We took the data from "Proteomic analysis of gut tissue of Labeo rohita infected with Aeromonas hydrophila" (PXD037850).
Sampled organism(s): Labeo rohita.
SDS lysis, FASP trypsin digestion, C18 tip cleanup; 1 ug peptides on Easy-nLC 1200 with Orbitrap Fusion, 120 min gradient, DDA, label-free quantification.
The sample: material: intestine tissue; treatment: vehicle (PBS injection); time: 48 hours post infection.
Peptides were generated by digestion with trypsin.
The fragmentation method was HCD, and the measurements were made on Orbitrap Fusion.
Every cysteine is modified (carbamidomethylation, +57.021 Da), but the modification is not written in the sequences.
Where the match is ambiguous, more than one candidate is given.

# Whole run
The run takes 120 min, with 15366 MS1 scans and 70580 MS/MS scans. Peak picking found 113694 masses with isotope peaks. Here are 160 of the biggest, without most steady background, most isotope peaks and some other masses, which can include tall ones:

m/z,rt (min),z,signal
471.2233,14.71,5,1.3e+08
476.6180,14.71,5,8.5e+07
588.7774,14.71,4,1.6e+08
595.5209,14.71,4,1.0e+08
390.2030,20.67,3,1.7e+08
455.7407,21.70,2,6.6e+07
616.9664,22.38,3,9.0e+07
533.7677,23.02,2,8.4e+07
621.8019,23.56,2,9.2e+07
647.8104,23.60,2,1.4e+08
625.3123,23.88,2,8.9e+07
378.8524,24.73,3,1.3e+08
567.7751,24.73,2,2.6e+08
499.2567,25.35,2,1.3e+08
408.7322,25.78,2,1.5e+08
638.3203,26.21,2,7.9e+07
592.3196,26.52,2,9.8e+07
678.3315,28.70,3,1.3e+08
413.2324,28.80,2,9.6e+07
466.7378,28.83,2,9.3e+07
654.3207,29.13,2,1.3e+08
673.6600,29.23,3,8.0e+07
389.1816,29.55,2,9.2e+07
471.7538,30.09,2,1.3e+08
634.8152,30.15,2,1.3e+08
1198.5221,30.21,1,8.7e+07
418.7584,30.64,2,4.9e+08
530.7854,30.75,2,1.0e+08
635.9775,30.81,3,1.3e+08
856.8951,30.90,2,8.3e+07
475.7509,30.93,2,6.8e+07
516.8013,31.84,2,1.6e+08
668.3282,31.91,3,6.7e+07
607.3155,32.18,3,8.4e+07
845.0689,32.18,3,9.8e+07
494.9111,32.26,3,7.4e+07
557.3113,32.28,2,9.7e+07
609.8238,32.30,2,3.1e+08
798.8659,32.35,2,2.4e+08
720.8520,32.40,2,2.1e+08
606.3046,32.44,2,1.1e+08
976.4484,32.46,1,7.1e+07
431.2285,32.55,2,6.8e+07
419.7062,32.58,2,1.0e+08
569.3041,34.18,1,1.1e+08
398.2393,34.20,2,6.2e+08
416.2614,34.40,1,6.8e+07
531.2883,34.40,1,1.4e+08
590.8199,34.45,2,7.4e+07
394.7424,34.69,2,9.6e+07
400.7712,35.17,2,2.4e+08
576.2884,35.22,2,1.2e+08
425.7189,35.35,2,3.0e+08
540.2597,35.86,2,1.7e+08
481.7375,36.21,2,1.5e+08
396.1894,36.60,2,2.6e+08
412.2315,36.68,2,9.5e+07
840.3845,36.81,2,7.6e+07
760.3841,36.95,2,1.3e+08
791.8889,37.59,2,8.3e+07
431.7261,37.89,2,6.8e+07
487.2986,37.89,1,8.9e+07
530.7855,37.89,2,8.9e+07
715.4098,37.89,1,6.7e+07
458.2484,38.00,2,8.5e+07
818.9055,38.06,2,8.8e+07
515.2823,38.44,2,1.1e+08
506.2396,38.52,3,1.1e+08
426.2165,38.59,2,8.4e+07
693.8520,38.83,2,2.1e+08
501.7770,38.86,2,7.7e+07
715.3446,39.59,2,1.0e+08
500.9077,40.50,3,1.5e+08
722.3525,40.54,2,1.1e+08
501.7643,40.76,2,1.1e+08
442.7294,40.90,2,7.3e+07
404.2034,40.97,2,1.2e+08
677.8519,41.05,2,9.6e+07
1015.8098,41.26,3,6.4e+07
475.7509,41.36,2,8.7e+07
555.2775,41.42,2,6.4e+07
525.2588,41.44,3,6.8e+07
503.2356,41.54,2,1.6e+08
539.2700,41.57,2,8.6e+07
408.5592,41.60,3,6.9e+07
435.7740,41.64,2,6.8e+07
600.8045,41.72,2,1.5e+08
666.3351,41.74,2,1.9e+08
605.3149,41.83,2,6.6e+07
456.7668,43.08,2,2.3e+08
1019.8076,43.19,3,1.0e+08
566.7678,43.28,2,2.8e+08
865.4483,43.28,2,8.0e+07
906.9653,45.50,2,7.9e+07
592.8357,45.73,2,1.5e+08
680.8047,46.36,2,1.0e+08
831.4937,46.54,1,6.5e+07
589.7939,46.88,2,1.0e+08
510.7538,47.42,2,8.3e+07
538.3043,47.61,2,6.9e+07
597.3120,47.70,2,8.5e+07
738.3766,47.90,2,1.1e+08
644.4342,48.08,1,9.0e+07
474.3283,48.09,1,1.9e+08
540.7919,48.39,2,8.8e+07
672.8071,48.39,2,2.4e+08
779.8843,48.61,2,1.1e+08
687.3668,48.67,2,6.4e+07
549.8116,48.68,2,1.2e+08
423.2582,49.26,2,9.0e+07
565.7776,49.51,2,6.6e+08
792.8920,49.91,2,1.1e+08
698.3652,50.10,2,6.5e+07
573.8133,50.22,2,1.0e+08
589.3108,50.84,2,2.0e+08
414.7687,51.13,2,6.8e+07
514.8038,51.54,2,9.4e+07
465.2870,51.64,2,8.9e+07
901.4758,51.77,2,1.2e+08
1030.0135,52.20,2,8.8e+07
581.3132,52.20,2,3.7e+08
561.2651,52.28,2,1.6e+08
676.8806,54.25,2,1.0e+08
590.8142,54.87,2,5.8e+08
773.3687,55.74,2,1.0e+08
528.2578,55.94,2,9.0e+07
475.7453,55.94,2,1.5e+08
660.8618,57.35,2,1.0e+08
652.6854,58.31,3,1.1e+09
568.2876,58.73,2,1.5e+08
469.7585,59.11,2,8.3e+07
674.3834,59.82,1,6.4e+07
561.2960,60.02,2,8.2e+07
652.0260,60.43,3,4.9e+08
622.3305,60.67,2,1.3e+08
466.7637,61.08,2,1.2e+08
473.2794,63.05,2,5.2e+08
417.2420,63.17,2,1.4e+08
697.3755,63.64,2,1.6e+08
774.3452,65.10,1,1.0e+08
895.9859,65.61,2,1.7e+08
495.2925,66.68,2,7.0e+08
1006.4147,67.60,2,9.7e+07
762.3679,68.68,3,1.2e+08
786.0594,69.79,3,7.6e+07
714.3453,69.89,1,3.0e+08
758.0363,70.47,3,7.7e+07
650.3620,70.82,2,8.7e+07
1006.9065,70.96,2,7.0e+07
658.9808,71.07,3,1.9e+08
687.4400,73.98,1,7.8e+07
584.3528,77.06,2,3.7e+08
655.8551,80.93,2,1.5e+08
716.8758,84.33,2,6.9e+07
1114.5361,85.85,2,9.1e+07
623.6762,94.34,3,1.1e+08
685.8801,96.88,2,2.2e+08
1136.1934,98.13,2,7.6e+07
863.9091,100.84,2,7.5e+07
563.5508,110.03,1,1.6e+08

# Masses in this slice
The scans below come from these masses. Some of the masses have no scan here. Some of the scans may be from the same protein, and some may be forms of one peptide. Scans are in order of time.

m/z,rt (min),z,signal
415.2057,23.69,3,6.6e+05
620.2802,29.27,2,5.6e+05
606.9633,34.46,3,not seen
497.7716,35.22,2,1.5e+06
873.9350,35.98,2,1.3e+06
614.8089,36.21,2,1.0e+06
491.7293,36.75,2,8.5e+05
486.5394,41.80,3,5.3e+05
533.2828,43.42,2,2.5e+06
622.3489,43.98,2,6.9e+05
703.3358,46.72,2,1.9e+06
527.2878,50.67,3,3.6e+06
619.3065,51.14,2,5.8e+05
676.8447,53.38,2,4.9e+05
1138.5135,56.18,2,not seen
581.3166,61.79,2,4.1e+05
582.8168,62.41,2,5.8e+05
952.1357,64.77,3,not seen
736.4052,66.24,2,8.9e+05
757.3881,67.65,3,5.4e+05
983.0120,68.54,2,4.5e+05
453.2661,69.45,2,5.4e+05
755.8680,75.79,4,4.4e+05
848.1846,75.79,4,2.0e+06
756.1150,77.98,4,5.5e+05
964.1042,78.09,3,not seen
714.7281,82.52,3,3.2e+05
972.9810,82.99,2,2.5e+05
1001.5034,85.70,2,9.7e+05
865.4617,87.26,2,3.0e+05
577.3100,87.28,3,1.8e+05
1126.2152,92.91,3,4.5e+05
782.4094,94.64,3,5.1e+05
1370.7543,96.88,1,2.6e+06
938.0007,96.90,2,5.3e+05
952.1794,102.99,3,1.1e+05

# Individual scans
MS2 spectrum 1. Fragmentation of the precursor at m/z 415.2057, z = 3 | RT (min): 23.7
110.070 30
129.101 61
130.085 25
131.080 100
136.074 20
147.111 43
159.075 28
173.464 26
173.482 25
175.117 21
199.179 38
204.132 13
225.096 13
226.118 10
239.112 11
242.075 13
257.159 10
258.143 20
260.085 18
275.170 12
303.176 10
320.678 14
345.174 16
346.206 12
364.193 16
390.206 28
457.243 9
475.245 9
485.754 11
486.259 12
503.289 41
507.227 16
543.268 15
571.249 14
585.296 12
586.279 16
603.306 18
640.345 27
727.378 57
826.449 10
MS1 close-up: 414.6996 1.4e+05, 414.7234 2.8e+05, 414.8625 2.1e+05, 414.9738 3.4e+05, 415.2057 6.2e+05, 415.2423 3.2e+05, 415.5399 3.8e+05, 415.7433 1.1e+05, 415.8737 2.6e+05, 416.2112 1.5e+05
Peak assignments:
175.117: y1
390.206: y3
503.289: y4
640.345: y5
320.678: y5^2
727.378: y6
364.193: y6^2
826.449: y7
457.243: y8^2
485.754: y9^2
543.268: y10^2
159.075: b2
486.259: y4-NH3
131.080: a2
225.096: internal-SH
242.075: internal-DGS-H2O
260.085: internal-DGS
110.070: Imm-H
ID: SADGSVSHITNR, probability 99%

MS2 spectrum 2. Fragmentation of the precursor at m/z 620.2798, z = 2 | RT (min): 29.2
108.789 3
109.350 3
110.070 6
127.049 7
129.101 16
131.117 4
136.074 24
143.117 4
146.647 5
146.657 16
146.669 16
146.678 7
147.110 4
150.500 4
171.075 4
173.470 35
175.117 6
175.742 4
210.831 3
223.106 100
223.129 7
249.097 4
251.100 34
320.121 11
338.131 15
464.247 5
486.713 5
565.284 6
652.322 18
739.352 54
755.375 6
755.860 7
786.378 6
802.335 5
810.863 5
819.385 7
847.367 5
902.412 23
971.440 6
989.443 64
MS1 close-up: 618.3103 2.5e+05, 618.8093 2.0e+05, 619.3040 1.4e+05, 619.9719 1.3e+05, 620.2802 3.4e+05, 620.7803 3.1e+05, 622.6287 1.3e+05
Peak assignments:
175.117: y1
464.247: y4
565.284: y5
652.322: y6
739.352: y7
902.412: y8
989.443: y9
251.100: b2
338.131: b3
971.440: y9-H2O
486.713: y9-NH3^2
320.121: b3-H2O
223.106: a2
136.074: Imm-Y
ID: SYSYSSTTSTR, probability 99%

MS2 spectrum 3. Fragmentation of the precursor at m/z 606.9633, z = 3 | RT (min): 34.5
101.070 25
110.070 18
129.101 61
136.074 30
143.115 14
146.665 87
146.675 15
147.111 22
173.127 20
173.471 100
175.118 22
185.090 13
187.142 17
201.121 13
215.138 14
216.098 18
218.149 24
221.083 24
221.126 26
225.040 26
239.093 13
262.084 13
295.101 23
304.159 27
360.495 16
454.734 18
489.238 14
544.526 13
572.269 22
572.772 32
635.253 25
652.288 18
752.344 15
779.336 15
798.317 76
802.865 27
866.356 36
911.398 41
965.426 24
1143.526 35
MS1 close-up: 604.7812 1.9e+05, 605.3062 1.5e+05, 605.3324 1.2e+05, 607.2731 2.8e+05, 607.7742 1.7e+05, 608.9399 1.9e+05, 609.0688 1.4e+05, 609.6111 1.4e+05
Peak assignments:
147.111: y1
218.149: y2
1143.526: y11
572.269: y11^2
652.288: y12^2
752.344: y14^2
802.865: y15^2
215.138: b2
129.101: y1-H2O
201.121: y2-NH3
187.142: a2
ID: ITTVTCPPDKDACAAAK, probability 90%

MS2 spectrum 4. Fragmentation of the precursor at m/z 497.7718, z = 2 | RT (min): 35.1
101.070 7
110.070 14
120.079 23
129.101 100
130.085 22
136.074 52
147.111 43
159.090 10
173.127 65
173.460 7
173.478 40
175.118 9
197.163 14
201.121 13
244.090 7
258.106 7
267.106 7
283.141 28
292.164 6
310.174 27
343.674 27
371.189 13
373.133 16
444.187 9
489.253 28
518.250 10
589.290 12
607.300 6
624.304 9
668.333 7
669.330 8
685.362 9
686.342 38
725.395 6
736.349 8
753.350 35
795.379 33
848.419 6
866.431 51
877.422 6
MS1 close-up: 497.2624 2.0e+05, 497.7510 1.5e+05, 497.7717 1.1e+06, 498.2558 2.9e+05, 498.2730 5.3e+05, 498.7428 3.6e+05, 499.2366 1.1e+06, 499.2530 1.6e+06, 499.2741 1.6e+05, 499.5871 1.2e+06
Peak assignments:
147.111: y1
310.174: y2
624.304: y4
753.350: y5
866.431: y6
685.362: b5
848.419: b6
129.101: y1-H2O
130.085: y1-NH3
292.164: y2-H2O
668.333: b5-NH3
489.253: precursor-NH3^2
371.189: internal-LEQ
101.070: Imm-Q
136.074: Imm-Y
159.090: Imm-W
ID: KLEQWYK, probability 99%

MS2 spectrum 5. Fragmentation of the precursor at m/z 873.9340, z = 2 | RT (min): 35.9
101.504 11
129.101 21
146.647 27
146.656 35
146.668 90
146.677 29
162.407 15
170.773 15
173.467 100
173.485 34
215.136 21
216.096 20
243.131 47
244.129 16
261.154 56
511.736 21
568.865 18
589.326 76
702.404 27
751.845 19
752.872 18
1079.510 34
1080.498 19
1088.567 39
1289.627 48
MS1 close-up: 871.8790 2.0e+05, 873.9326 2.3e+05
Peak assignments:
261.154: y2
589.326: y5
702.404: y6
1088.567: y11
1289.627: y14
752.872: y16^2
243.131: b2
129.101: y1-H2O
244.129: y2-NH3
215.136: a2
216.096: internal-NT
ID: LENTGGSGGNSAITQVNK, probability 90%

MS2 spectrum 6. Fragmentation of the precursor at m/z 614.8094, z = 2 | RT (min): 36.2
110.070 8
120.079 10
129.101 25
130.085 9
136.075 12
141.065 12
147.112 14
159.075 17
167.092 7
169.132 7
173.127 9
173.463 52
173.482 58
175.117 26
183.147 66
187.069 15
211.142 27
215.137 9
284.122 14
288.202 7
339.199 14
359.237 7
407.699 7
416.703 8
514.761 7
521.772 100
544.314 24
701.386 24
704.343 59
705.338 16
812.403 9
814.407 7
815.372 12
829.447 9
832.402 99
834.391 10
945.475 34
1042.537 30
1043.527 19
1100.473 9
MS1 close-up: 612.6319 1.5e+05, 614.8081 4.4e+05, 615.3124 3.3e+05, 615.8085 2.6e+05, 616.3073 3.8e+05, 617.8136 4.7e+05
Peak assignments:
175.117: y1
288.202: y2
359.237: y3
544.314: y5
704.343: y6
832.402: y7
416.703: y7^2
945.475: y8
1042.537: y9
521.772: y9^2
187.069: b2
284.122: b3
815.372: y7-NH3
159.075: a2
183.147: internal-PI-CO
211.142: internal-PI
339.199: internal-PIQ
ID: GEPIQCGQAIR, probability 99%

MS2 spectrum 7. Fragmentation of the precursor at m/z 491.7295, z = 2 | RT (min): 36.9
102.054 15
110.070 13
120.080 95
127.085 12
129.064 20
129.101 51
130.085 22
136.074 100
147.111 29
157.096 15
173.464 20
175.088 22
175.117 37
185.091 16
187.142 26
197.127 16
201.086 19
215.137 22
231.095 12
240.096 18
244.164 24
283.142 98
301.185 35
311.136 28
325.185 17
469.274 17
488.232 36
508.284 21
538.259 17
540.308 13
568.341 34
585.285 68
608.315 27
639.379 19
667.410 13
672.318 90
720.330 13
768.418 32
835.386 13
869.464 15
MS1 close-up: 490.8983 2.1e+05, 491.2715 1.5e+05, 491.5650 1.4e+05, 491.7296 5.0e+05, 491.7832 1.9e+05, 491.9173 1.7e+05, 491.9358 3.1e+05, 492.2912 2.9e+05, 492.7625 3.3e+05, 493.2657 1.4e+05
Peak assignments:
147.111: y1
488.232: y4
585.285: y5
672.318: y6
835.386: y7
311.136: b2
129.101: y1-H2O
130.085: y1-NH3
283.142: a2
157.096: internal-SP-CO
185.091: internal-SP
102.054: Imm-E
120.080: Imm-F
136.074: Imm-Y
ID: FYSPPEDK, probability 99%

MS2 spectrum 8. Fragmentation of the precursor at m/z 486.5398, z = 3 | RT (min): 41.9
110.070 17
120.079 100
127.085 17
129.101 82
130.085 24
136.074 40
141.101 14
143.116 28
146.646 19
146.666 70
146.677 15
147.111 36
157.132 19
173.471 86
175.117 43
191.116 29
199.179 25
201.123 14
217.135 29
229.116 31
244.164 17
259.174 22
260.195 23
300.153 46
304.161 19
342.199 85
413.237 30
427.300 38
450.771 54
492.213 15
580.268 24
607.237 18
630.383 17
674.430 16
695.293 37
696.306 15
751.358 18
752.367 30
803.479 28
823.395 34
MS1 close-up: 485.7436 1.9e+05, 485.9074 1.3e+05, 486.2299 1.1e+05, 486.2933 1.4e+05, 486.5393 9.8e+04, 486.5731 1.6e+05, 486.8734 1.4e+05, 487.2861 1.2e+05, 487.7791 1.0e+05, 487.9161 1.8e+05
Peak assignments:
175.117: y1
304.161: y2
580.268: y4
695.293: y5
823.395: y6
492.213: y7^2
607.237: y9^2
217.135: a2
120.079: Imm-F
ID: MLDDCKDFEER, probability 99%

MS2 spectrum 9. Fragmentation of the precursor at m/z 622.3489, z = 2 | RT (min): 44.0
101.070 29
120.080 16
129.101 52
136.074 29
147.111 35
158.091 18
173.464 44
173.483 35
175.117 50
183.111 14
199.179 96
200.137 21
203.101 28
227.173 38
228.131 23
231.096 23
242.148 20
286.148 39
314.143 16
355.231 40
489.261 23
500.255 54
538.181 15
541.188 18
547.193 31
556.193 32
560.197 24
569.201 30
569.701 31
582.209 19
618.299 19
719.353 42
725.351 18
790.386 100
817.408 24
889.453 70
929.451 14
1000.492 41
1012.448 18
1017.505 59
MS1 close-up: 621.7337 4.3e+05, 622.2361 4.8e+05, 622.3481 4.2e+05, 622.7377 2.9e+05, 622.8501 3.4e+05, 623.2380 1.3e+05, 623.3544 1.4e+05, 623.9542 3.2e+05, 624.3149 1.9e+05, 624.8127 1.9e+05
Peak assignments:
147.111: y1
489.261: y4
618.299: y5
719.353: y6
790.386: y7
889.453: y8
1017.505: y9
227.173: b2
355.231: b3
129.101: y1-H2O
1000.492: y9-NH3
500.255: y9-H2O^2
199.179: a2
200.137: internal-QV-CO
203.101: internal-TE-CO
228.131: internal-QV
231.096: internal-TE
242.148: internal-IQ
101.070: Imm-Q
ID: IIQVATENVEK, probability 99%

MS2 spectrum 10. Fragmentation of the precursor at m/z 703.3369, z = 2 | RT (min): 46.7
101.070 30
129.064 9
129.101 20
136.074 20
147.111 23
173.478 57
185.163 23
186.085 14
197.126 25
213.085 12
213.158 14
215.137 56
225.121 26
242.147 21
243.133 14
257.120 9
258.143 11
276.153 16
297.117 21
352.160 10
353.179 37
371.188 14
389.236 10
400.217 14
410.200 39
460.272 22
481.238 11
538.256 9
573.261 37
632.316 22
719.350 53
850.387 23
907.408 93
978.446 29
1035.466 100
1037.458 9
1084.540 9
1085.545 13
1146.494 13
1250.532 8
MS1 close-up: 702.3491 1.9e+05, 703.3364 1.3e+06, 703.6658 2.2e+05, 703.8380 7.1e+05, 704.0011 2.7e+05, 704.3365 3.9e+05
Peak assignments:
147.111: y1
276.153: y2
389.236: y3
460.272: y4
632.316: y6
719.350: y7
850.387: y8
907.408: y9
978.446: y10
1035.466: y11
243.133: b2
371.188: b3
129.101: y1-H2O
258.143: y2-H2O
1146.494: y12-NH3
573.261: y12-H2O^2
225.121: b2-H2O
353.179: b3-H2O
410.200: b4-H2O
481.238: b5-H2O
538.256: b6-H2O
215.137: a2
129.064: internal-GA
186.085: internal-QG
242.147: internal-LQ
257.120: internal-QGA
101.070: Imm-Q
ID: ELQGAGMSGDALEK, probability 99%

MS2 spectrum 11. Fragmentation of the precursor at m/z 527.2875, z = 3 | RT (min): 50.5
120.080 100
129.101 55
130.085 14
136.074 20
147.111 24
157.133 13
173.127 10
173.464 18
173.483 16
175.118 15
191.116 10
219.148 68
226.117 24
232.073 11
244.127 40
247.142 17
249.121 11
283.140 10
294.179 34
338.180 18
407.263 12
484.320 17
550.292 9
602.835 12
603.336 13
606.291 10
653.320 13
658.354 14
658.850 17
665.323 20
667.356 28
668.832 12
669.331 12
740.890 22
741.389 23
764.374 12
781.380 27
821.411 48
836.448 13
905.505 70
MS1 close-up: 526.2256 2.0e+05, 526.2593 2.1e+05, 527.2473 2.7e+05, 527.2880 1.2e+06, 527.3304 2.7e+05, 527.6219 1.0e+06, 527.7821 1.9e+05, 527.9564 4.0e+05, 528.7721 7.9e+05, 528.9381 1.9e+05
Peak assignments:
147.111: y1
294.179: y2
407.263: y3
905.505: y8
602.835: y11^2
667.356: y12^2
740.890: y13^2
247.142: b2
129.101: y1-H2O
130.085: y1-NH3
658.354: y12-H2O^2
219.148: a2
120.080: Imm-F
603.336: y11^2 13C
658.850: y12-H2O^2 13C
741.389: y13^2 13C
ID: VFEGNKPSNSIIFK, probability 99%

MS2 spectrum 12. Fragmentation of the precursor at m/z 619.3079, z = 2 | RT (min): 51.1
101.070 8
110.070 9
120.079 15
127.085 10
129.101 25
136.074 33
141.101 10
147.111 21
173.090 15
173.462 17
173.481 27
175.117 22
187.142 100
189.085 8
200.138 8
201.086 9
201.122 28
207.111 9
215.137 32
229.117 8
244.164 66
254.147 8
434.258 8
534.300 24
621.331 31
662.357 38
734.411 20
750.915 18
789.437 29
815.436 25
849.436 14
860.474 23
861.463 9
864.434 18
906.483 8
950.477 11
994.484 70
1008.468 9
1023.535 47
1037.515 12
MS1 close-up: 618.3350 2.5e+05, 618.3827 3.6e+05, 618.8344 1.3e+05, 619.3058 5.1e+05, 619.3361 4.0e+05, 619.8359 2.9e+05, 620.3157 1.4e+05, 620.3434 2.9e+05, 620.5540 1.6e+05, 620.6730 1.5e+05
Peak assignments:
175.117: y1
534.300: y4
621.331: y5
734.411: y6
849.436: y7
950.477: y8
1037.515: y9
201.086: b2
173.090: a2
136.074: Imm-Y
ID: EASTDLSPYVR, probability 99%
Likely co-fragmented peptide: TIYAGNALSTVK [z=2] - y1 147.111, b2 215.137, y4 434.258, y8 789.437, y9 860.474, y10 1023.535

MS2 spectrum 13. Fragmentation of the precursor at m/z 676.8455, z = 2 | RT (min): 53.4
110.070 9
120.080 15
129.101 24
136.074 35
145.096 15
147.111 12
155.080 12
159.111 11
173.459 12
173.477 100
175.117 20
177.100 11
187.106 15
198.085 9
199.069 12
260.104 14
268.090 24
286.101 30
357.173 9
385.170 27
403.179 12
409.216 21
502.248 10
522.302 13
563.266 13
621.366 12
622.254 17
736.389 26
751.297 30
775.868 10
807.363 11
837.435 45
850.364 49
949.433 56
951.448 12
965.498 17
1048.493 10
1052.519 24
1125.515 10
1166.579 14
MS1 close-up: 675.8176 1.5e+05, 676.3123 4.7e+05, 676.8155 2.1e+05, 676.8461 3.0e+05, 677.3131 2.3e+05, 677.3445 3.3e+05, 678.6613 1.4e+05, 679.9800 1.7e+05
Peak assignments:
175.117: y1
409.216: y3
522.302: y4
621.366: y5
736.389: y6
837.435: y7
965.498: y8
1052.519: y9
1166.579: y10
187.106: b2
159.111: a2
120.080: Imm-F
ID: VSNSQTDVISFR, probability 99%
Likely co-fragmented peptide: DTSVVVEMDNSR [z=2] - b4 403.179, b5 502.248, y5 622.254, y6 751.297, y7 850.364, y8 949.433, y9 1048.493

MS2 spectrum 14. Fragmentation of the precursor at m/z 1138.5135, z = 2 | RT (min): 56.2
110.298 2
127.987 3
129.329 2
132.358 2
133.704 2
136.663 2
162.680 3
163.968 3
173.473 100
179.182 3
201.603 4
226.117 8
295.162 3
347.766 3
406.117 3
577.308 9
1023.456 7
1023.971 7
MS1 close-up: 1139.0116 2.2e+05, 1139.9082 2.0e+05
Peak assignments: none
ID: not identified

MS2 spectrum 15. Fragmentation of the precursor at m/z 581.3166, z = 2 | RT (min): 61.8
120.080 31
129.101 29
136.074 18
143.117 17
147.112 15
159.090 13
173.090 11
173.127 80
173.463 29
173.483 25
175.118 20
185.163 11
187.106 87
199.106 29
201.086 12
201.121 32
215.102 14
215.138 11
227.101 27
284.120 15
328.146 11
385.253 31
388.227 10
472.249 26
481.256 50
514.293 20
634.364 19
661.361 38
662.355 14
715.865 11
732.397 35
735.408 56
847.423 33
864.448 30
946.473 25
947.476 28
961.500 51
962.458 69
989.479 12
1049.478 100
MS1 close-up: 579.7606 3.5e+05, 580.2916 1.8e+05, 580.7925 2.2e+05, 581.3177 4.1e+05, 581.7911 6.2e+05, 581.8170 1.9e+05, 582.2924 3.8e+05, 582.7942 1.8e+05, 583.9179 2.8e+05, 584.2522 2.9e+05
Peak assignments:
175.118: y1
388.227: y3
634.364: y5
735.408: y6
864.448: y7
961.500: y8
481.256: y8^2
201.121: b2
847.423: y7-NH3
472.249: y8-H2O^2
173.127: a2
328.146: internal-PET
120.080: Imm-F
ID: SLPETFVNVR, probability 99%
Likely co-fragmented peptide: ISDDAFEPLR [z=2] - y3 385.253, y4 514.293, y5 661.361, y6 732.397, y9 1049.478

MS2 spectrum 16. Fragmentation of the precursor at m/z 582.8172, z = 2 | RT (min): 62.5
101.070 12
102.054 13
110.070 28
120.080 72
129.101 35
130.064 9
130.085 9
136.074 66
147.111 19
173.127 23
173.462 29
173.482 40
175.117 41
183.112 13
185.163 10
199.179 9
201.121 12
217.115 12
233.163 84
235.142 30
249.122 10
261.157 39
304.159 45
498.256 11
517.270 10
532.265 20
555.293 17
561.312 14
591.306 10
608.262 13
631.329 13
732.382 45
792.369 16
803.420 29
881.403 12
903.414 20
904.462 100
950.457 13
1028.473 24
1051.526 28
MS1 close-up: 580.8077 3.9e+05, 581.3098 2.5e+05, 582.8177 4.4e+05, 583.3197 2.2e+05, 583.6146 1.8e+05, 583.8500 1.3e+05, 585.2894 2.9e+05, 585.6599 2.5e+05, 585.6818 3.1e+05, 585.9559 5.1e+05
Peak assignments:
175.117: y1
304.159: y2
532.265: y4
631.329: y5
732.382: y6
803.420: y7
904.462: y8
1051.526: y9
261.157: b2
517.270: y9-H2O^2
233.163: a2
173.127: internal-TV-CO
183.112: internal-TV-H2O
201.121: internal-TV
249.122: internal-FT
102.054: Imm-E
120.080: Imm-F
ID: IFTATVLDER, probability 99%

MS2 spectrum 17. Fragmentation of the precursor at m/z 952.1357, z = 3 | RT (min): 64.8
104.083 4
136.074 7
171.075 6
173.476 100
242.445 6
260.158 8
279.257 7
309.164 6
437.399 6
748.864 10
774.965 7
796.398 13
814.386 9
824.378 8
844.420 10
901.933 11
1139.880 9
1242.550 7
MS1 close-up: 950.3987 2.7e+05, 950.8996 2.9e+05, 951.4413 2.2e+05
Peak assignments: none
ID: no peptide assigned

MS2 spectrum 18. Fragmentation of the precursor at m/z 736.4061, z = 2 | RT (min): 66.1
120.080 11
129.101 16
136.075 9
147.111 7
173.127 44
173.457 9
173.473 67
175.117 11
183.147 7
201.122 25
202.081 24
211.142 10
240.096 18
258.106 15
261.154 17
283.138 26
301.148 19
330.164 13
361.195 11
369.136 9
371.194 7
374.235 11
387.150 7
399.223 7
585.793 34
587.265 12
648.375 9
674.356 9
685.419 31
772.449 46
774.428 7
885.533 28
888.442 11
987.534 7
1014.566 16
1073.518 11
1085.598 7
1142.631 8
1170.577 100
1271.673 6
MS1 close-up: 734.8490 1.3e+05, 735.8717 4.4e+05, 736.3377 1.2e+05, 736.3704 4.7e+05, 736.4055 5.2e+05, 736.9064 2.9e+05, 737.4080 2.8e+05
Peak assignments:
147.111: y1
261.154: y2
374.235: y3
685.419: y6
772.449: y7
885.533: y8
1014.566: y9
1142.631: y10
1271.673: y11
201.122: b2
330.164: b3
587.265: b5
129.101: y1-H2O
173.127: a2
369.136: internal-EQE-H2O
387.150: internal-EQE
399.223: internal-ISPT
ID: SLEQEISPTLINK, probability 99%

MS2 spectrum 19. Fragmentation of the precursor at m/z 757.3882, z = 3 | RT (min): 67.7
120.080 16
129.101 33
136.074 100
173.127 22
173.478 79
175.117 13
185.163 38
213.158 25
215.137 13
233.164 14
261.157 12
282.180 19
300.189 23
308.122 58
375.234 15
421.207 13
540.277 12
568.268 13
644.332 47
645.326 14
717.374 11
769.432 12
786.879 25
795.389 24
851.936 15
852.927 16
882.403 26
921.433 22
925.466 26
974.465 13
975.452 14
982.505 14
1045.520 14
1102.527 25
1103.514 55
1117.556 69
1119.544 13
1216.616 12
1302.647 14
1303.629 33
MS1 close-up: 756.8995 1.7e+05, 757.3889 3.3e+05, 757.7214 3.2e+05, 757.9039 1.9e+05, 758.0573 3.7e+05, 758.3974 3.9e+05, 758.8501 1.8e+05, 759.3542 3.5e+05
Peak assignments:
175.117: y1
375.234: y3
644.332: y6
921.433: y8
1117.556: y10
795.389: y14^2
851.936: y15^2
925.466: y16^2
308.122: b3
421.207: b4
568.268: b5
786.879: y14-NH3^2
540.277: a5
233.164: internal-IF-CO
261.157: internal-IF
120.080: Imm-F
136.074: Imm-Y
ID: SGYIFIQTDKPVYNPGDTVR, probability 90%
Likely co-fragmented peptide: LVSIGAEEIVDGNAK [z=2] - b2 213.158, b3 300.189, y9 974.465, y11 1102.527, y13 1302.647

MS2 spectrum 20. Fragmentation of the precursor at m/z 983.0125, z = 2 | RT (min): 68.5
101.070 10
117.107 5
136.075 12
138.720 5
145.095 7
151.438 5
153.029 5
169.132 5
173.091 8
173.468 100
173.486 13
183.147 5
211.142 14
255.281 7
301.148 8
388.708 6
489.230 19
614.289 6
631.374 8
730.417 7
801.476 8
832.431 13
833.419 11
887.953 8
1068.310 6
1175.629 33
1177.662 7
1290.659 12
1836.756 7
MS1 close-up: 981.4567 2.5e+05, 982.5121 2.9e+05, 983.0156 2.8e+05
Peak assignments:
631.374: y6
801.476: y8
1175.629: y11
1290.659: y12
832.431: y15^2
173.091: b2
301.148: b3
887.953: y16-NH3^2
145.095: a2
489.230: internal-PLYD
101.070: Imm-Q
136.075: Imm-Y
ID: TAQPLYDPNYAVSVQAVK selected as M+1, probability 90%

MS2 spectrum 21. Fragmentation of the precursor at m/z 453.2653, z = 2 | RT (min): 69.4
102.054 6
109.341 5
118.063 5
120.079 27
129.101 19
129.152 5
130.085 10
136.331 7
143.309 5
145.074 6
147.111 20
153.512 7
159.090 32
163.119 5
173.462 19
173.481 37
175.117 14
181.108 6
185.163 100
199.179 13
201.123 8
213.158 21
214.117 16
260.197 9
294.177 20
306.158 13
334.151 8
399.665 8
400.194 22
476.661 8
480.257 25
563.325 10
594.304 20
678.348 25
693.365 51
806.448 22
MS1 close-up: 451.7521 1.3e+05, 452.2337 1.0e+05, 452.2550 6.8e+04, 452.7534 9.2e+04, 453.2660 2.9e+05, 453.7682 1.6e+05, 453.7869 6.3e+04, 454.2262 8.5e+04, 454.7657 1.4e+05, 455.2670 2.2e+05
Peak assignments:
147.111: y1
294.177: y2
480.257: y3
594.304: y4
693.365: y5
806.448: y6
213.158: b2
129.101: y1-H2O
130.085: y1-NH3
185.163: a2
214.117: internal-VN
306.158: internal-WF-CO
334.151: internal-WF
400.194: internal-VNW
120.079: Imm-F
159.090: Imm-W
ID: VIVNWFK, probability 99%

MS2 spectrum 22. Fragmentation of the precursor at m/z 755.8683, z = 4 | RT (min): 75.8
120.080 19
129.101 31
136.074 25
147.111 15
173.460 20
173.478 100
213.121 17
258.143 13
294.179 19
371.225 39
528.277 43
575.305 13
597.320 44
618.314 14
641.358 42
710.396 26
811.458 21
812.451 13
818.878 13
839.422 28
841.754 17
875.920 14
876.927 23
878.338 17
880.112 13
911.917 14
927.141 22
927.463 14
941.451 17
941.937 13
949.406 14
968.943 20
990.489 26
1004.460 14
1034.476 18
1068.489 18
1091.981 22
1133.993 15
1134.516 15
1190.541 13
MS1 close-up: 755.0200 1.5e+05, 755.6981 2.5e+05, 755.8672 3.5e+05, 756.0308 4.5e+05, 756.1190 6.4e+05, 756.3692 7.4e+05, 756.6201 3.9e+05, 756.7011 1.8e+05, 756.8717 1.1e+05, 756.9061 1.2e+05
Peak assignments:
147.111: y1
294.179: y2
528.277: y4
641.358: y5
811.458: y7
876.927: y16^2
941.451: y17^2
1034.476: y19^2
1091.981: y20^2
371.225: b3
597.320: b5
710.396: b6
1133.993: b21^2
1190.541: b22^2
129.101: y1-H2O
818.878: y15-NH3^2
120.080: Imm-F
ID: KIEPELQDDAEVNSHDSSTNGLISFFK, probability 99%

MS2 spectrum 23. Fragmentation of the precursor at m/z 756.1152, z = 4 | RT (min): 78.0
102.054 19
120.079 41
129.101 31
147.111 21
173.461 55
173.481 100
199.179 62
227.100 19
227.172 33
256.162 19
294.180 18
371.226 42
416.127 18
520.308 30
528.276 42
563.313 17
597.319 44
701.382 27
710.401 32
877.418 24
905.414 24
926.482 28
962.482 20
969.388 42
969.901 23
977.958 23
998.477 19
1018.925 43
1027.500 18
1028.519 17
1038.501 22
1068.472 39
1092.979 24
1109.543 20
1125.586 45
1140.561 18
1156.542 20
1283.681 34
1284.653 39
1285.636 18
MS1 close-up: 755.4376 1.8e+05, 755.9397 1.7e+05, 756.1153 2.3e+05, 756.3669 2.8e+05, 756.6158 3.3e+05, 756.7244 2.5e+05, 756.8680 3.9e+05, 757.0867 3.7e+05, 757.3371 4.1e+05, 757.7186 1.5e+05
Against scan 22, this peptide measures about 0.99 Da heavier. The peaks in common include that scan's b3, b5, b6, y1, y2 and y4. Shifted by that mass, divided by the ion's charge: that scan's y16^2 to 877.418.
Peak assignments:
147.111: y1
294.180: y2
528.276: y4
926.482: y8
877.418: y16^2
371.226: b3
597.319: b5
710.401: b6
129.101: y1-H2O
102.054: Imm-E
120.079: Imm-F
ID: KIEPELQDDAEVNSHDSSTN(+0.98)GLISFFK, probability 75%

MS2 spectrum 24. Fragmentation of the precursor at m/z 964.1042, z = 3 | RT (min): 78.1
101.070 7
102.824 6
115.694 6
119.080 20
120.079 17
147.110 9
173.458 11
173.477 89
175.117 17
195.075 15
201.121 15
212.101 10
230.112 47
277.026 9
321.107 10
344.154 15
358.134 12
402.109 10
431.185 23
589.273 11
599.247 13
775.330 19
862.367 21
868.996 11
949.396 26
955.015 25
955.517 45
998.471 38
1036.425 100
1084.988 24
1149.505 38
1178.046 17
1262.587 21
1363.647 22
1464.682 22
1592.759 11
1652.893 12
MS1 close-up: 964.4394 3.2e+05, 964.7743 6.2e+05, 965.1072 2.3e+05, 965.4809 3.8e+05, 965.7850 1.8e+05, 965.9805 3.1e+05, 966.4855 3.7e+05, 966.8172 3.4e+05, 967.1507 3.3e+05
Peak assignments: none
ID: no reliable match

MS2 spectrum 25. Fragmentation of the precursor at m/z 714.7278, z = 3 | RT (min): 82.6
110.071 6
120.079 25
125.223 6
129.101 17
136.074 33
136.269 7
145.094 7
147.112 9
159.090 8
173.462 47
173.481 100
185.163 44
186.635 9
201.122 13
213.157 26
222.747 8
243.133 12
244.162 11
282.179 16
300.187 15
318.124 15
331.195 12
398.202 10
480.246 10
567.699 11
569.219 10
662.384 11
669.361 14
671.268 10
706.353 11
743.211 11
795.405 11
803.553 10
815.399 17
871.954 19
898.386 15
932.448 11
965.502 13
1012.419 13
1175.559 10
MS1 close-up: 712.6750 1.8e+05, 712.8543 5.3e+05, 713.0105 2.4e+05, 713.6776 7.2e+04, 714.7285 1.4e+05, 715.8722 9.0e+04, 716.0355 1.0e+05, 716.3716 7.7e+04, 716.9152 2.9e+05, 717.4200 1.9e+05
Peak assignments:
147.112: y1
244.162: y2
331.195: y3
662.384: y6
669.361: y12^2
871.954: y15^2
213.157: b2
300.187: b3
129.101: y1-H2O
282.179: b3-H2O
185.163: a2
110.071: Imm-H
120.079: Imm-F
136.074: Imm-Y
ID: VLSVLEYPAHEQIAIFSPK selected as M+1, probability 90%

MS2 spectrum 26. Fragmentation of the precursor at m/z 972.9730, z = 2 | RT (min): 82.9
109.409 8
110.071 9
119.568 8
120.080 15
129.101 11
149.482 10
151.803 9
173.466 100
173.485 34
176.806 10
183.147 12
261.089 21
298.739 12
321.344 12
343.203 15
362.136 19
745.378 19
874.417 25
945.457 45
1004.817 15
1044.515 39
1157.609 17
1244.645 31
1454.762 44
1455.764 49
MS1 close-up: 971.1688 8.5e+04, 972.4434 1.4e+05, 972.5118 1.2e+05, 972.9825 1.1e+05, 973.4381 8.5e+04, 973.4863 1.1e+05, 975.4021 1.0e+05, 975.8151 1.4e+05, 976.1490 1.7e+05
Peak assignments:
343.203: y3
745.378: y7
874.417: y8
945.457: y9
1044.515: y10
1157.609: y11
1244.645: y12
1454.762: y14
261.089: b2
362.136: b3
1455.764: y14 13C
ID: METEPISLVAESVSEAPR, probability 90%

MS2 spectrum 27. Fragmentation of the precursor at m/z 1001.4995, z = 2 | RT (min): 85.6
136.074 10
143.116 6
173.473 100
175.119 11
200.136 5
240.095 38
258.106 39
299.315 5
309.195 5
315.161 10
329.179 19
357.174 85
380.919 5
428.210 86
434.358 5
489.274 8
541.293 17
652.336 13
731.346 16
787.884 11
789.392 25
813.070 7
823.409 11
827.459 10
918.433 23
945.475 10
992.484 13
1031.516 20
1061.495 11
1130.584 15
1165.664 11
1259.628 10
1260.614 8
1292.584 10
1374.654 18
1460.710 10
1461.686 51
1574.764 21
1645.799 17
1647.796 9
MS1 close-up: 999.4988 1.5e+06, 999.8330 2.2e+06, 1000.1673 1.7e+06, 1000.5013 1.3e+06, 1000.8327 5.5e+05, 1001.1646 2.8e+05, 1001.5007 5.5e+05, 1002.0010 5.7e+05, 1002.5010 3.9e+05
Peak assignments:
175.119: y1
489.274: y4
652.336: y5
789.392: y6
918.433: y7
1031.516: y8
1130.584: y9
1259.628: y10
1374.654: y11
1461.686: y12
731.346: y12^2
1574.764: y13
787.884: y13^2
1645.799: y14
823.409: y14^2
258.106: b3
357.174: b4
428.210: b5
541.293: b6
240.095: b3-H2O
329.179: a4
992.484: precursor-H2O^2
315.161: internal-NSI
136.074: Imm-Y
ID: (+42.01)-ASGVAISDEVIEHYNSIR, probability 99%

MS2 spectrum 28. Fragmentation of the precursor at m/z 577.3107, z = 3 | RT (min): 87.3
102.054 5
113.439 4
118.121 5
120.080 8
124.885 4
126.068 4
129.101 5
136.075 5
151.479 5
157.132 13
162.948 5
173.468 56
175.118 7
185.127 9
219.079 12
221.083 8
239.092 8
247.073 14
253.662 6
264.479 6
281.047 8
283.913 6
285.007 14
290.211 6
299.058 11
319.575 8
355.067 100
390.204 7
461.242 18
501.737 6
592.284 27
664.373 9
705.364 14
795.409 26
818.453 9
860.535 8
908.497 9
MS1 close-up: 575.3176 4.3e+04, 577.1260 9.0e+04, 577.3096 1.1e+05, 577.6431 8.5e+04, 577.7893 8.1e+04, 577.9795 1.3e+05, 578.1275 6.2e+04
Peak assignments:
175.118: y1
390.204: y3
461.242: y4
592.284: y5
705.364: y6
818.453: y7
185.127: b2
157.132: a2
102.054: Imm-E
ID: ALESDLSPVLIMATNR, probability 90%

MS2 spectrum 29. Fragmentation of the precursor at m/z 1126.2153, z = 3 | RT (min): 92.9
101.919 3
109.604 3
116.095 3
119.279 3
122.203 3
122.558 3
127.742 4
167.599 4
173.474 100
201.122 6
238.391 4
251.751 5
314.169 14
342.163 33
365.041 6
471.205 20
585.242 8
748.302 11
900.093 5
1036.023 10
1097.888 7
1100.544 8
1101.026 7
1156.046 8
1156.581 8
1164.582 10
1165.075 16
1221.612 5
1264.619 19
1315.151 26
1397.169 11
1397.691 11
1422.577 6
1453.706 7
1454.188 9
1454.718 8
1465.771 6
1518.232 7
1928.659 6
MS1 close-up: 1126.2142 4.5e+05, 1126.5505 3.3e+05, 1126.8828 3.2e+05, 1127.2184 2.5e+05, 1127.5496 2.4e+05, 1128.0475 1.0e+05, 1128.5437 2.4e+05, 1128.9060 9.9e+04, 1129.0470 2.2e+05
Peak assignments:
1465.771: y14
1036.023: y19^2
1100.544: y20^2
1164.582: y21^2
1264.619: y23^2
1315.151: y24^2
1453.706: y26^2
1518.232: y27^2
342.163: b3
471.205: b4
585.242: b5
748.302: b6
1156.046: y21-NH3^2
314.169: a3
201.122: internal-SL
1165.075: y21^2 13C
ID: (+42.01)-ADIENYTSLQEFTEDISHSGNRPILTAQGK, probability 90%

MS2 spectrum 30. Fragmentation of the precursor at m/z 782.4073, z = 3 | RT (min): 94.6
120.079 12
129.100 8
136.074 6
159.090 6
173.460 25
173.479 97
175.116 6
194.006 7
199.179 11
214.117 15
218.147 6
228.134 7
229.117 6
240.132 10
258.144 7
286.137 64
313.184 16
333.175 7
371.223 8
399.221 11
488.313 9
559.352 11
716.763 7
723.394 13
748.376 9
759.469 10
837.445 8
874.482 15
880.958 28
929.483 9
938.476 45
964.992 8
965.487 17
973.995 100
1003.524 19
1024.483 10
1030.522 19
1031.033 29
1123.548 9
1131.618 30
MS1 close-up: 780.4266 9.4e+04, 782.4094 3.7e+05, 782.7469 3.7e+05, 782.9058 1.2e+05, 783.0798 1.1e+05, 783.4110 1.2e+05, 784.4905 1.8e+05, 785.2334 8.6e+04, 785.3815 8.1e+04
Peak assignments:
175.116: y1
488.313: y4
559.352: y5
759.469: y7
874.482: y8
1003.524: y9
1131.618: y10
723.394: y13^2
837.445: y15^2
880.958: y16^2
938.476: y17^2
973.995: y18^2
1030.522: y19^2
286.137: b3
399.221: b4
929.483: y17-H2O^2
964.992: y18-H2O^2
965.487: y18-NH3^2
258.144: a3
371.223: a4
229.117: internal-DL
ID: GDLLADSIDNSIKEDSLASLIR, probability 90%

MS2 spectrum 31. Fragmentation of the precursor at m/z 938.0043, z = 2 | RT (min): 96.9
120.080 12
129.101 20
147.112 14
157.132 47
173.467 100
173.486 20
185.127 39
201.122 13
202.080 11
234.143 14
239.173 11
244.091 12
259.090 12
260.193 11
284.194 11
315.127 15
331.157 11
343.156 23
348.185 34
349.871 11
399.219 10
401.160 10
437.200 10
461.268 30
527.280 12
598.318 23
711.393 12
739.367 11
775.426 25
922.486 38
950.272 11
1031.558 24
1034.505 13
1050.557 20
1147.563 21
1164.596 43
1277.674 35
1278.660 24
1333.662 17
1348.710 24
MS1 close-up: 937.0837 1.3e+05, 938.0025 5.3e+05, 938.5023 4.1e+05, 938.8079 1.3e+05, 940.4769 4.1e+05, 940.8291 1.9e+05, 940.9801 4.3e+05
Peak assignments:
147.112: y1
234.143: y2
348.185: y3
461.268: y4
775.426: y7
922.486: y8
1050.557: y9
1164.596: y10
1277.674: y11
1348.710: y12
185.127: b2
284.194: b3
399.219: b4
527.280: b5
598.318: b6
711.393: b7
129.101: y1-H2O
331.157: y3-NH3
1147.563: y10-NH3
157.132: a2
202.080: internal-SN
244.091: internal-DQ
315.127: internal-DQA
343.156: internal-VDQ
120.080: Imm-F
ID: AIVDQALNQFSNLLNSK, probability 99%

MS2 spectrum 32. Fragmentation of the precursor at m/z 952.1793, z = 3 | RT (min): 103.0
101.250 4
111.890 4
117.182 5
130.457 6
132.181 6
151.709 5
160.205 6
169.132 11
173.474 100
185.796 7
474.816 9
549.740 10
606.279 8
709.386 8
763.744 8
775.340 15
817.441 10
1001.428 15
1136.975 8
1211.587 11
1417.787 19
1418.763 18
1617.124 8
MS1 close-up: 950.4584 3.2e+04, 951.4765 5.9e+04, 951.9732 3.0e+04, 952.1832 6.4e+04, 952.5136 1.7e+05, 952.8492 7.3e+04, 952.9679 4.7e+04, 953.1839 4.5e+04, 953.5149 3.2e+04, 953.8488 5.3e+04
Peak assignments:
817.441: y7
1417.787: y13
709.386: y13^2
775.340: b6
1001.428: b8
1211.587: b10
ID: CPQFEIPEPLLIPVGFVTPIQFQGK, probability 60%

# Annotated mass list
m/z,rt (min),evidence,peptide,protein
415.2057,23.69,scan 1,SADGSVSHITNR,Smoothelin isoform X1 (A0A498NBN5)
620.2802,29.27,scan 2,SYSYSSTTSTR,Smoothelin isoform X1 (A0A498NBN5)
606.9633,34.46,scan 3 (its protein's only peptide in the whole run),ITTVTCPPDKDACAAAK,CD59 glycoprotein (A0ABQ8MYL5) (rests on one peptide)
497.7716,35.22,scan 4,KLEQWYK,Glucose-6-phosphate isomerase (A0ABQ8LBK7)
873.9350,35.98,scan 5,LENTGGSGGNSAITQVNK,Smoothelin isoform X1 (A0A498NBN5)
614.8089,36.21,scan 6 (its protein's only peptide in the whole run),GEPIQCGQAIR,Stromal cell-derived factor 2-like protein 1 (A0ABQ8MQ15) (rests on one peptide)
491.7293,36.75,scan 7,FYSPPEDK,Complement C3-like protein (A0A498NSD4)
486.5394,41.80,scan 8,MLDDCKDFEER,Smoothelin isoform X1 (A0A498NBN5)
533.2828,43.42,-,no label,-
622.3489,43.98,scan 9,IIQVATENVEK,Aminopeptidase (A0A498MIP9)
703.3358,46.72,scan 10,ELQGAGMSGDALEK,Glucose-6-phosphate isomerase (A0ABQ8LBK7)
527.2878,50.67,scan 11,VFEGNKPSNSIIFK,Glucose-6-phosphate isomerase (A0ABQ8LBK7)
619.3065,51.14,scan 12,EASTDLSPYVR,AP-3 complex subunit beta-1-like protein (A0A498M1W5)
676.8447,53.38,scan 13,VSNSQTDVISFR,Complement C3-like protein (A0A498NSD4)
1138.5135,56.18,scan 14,no label,-
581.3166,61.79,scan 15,SLPETFVNVR,Complement C3-like protein (A0A498NSD4)
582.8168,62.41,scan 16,IFTATVLDER,Aminopeptidase (A0A498MIP9)
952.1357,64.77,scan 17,no label,-
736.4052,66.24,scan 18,SLEQEISPTLINK,Heparin cofactor 2 (A0ABQ8MH39)
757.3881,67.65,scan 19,SGYIFIQTDKPVYNPGDTVR,a variant or close relative of Complement C3-like protein (A0A498NSD4)
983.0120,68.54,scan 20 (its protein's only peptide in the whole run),TAQPLYDPNYAVSVQAVK selected as M+1,Transmembrane 43 (A0A498MIN0) (rests on one peptide)
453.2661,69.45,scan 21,VIVNWFK,Heparin cofactor 2 (A0ABQ8MH39)
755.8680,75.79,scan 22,KIEPELQDDAEVNSHDSSTNGLISFFK,Glucose-6-phosphate isomerase (A0ABQ8LBK7)
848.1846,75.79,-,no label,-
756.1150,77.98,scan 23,KIEPELQDDAEVNSHDSSTN(+0.98)GLISFFK (uncertain),"Glucose-6-phosphate isomerase (A0ABQ8LBK7), if the peptide is right"
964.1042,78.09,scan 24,no label,-
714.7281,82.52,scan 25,VLSVLEYPAHEQIAIFSPK selected as M+1,Aminopeptidase (A0A498MIP9)
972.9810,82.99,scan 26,METEPISLVAESVSEAPR,Smoothelin isoform X1 (A0A498NBN5)
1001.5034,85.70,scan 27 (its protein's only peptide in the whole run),(+42.01)-ASGVAISDEVIEHYNSIR,Cofilin-2-like protein (A0A498LQ99) (rests on one peptide)
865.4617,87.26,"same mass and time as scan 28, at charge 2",ALESDLSPVLIMATNR,RuvB-like helicase (A0A498LQK9)
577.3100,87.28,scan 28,ALESDLSPVLIMATNR,RuvB-like helicase (A0A498LQK9)
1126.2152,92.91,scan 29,(+42.01)-ADIENYTSLQEFTEDISHSGNRPILTAQGK,COP9 signalosome complex subunit 7a-like protein (A0A498LG70)
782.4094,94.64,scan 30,GDLLADSIDNSIKEDSLASLIR,Complement C3-like protein (A0A498NSD4)
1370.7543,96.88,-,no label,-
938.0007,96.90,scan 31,AIVDQALNQFSNLLNSK,Plexin-B2 (A0ABQ8MRG6)
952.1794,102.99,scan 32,CPQFEIPEPLLIPVGFVTPIQFQGK (uncertain),"Plexin-B2 (A0ABQ8MRG6), if the peptide is right"

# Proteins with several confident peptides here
- Scans 1, 2, 5, 8 and 26: 5 peptides of Smoothelin isoform X1 (ROHU_017647, A0A498NBN5). These scans cover residues 184-201, 241-251, 308-319, 352-362 and 416-433 of its 568 residues.
- Scans 4, 10, 11 and 22: 4 peptides of Glucose-6-phosphate isomerase (H4Q32_018101, A0ABQ8LBK7). These scans cover residues 11-17, 453-466, 472-485 and 529-555 of its 559 residues. Scan 23 may belong here too.
- Scans 7, 13, 15, 19 and 30: 5 peptides of Complement C3-like protein (ROHU_003907, A0A498NSD4) or of its close relatives.
- Scans 9, 16 and 25: 3 peptides of Aminopeptidase (ROHU_024355, A0A498MIP9). These scans cover residues 92-101, 109-127 and 806-816 of its 837 residues.
- Scans 18 and 21: 2 peptides of Heparin cofactor 2 (H4Q32_007683, A0ABQ8MH39). These scans cover residues 377-389 and 441-447 of its 508 residues.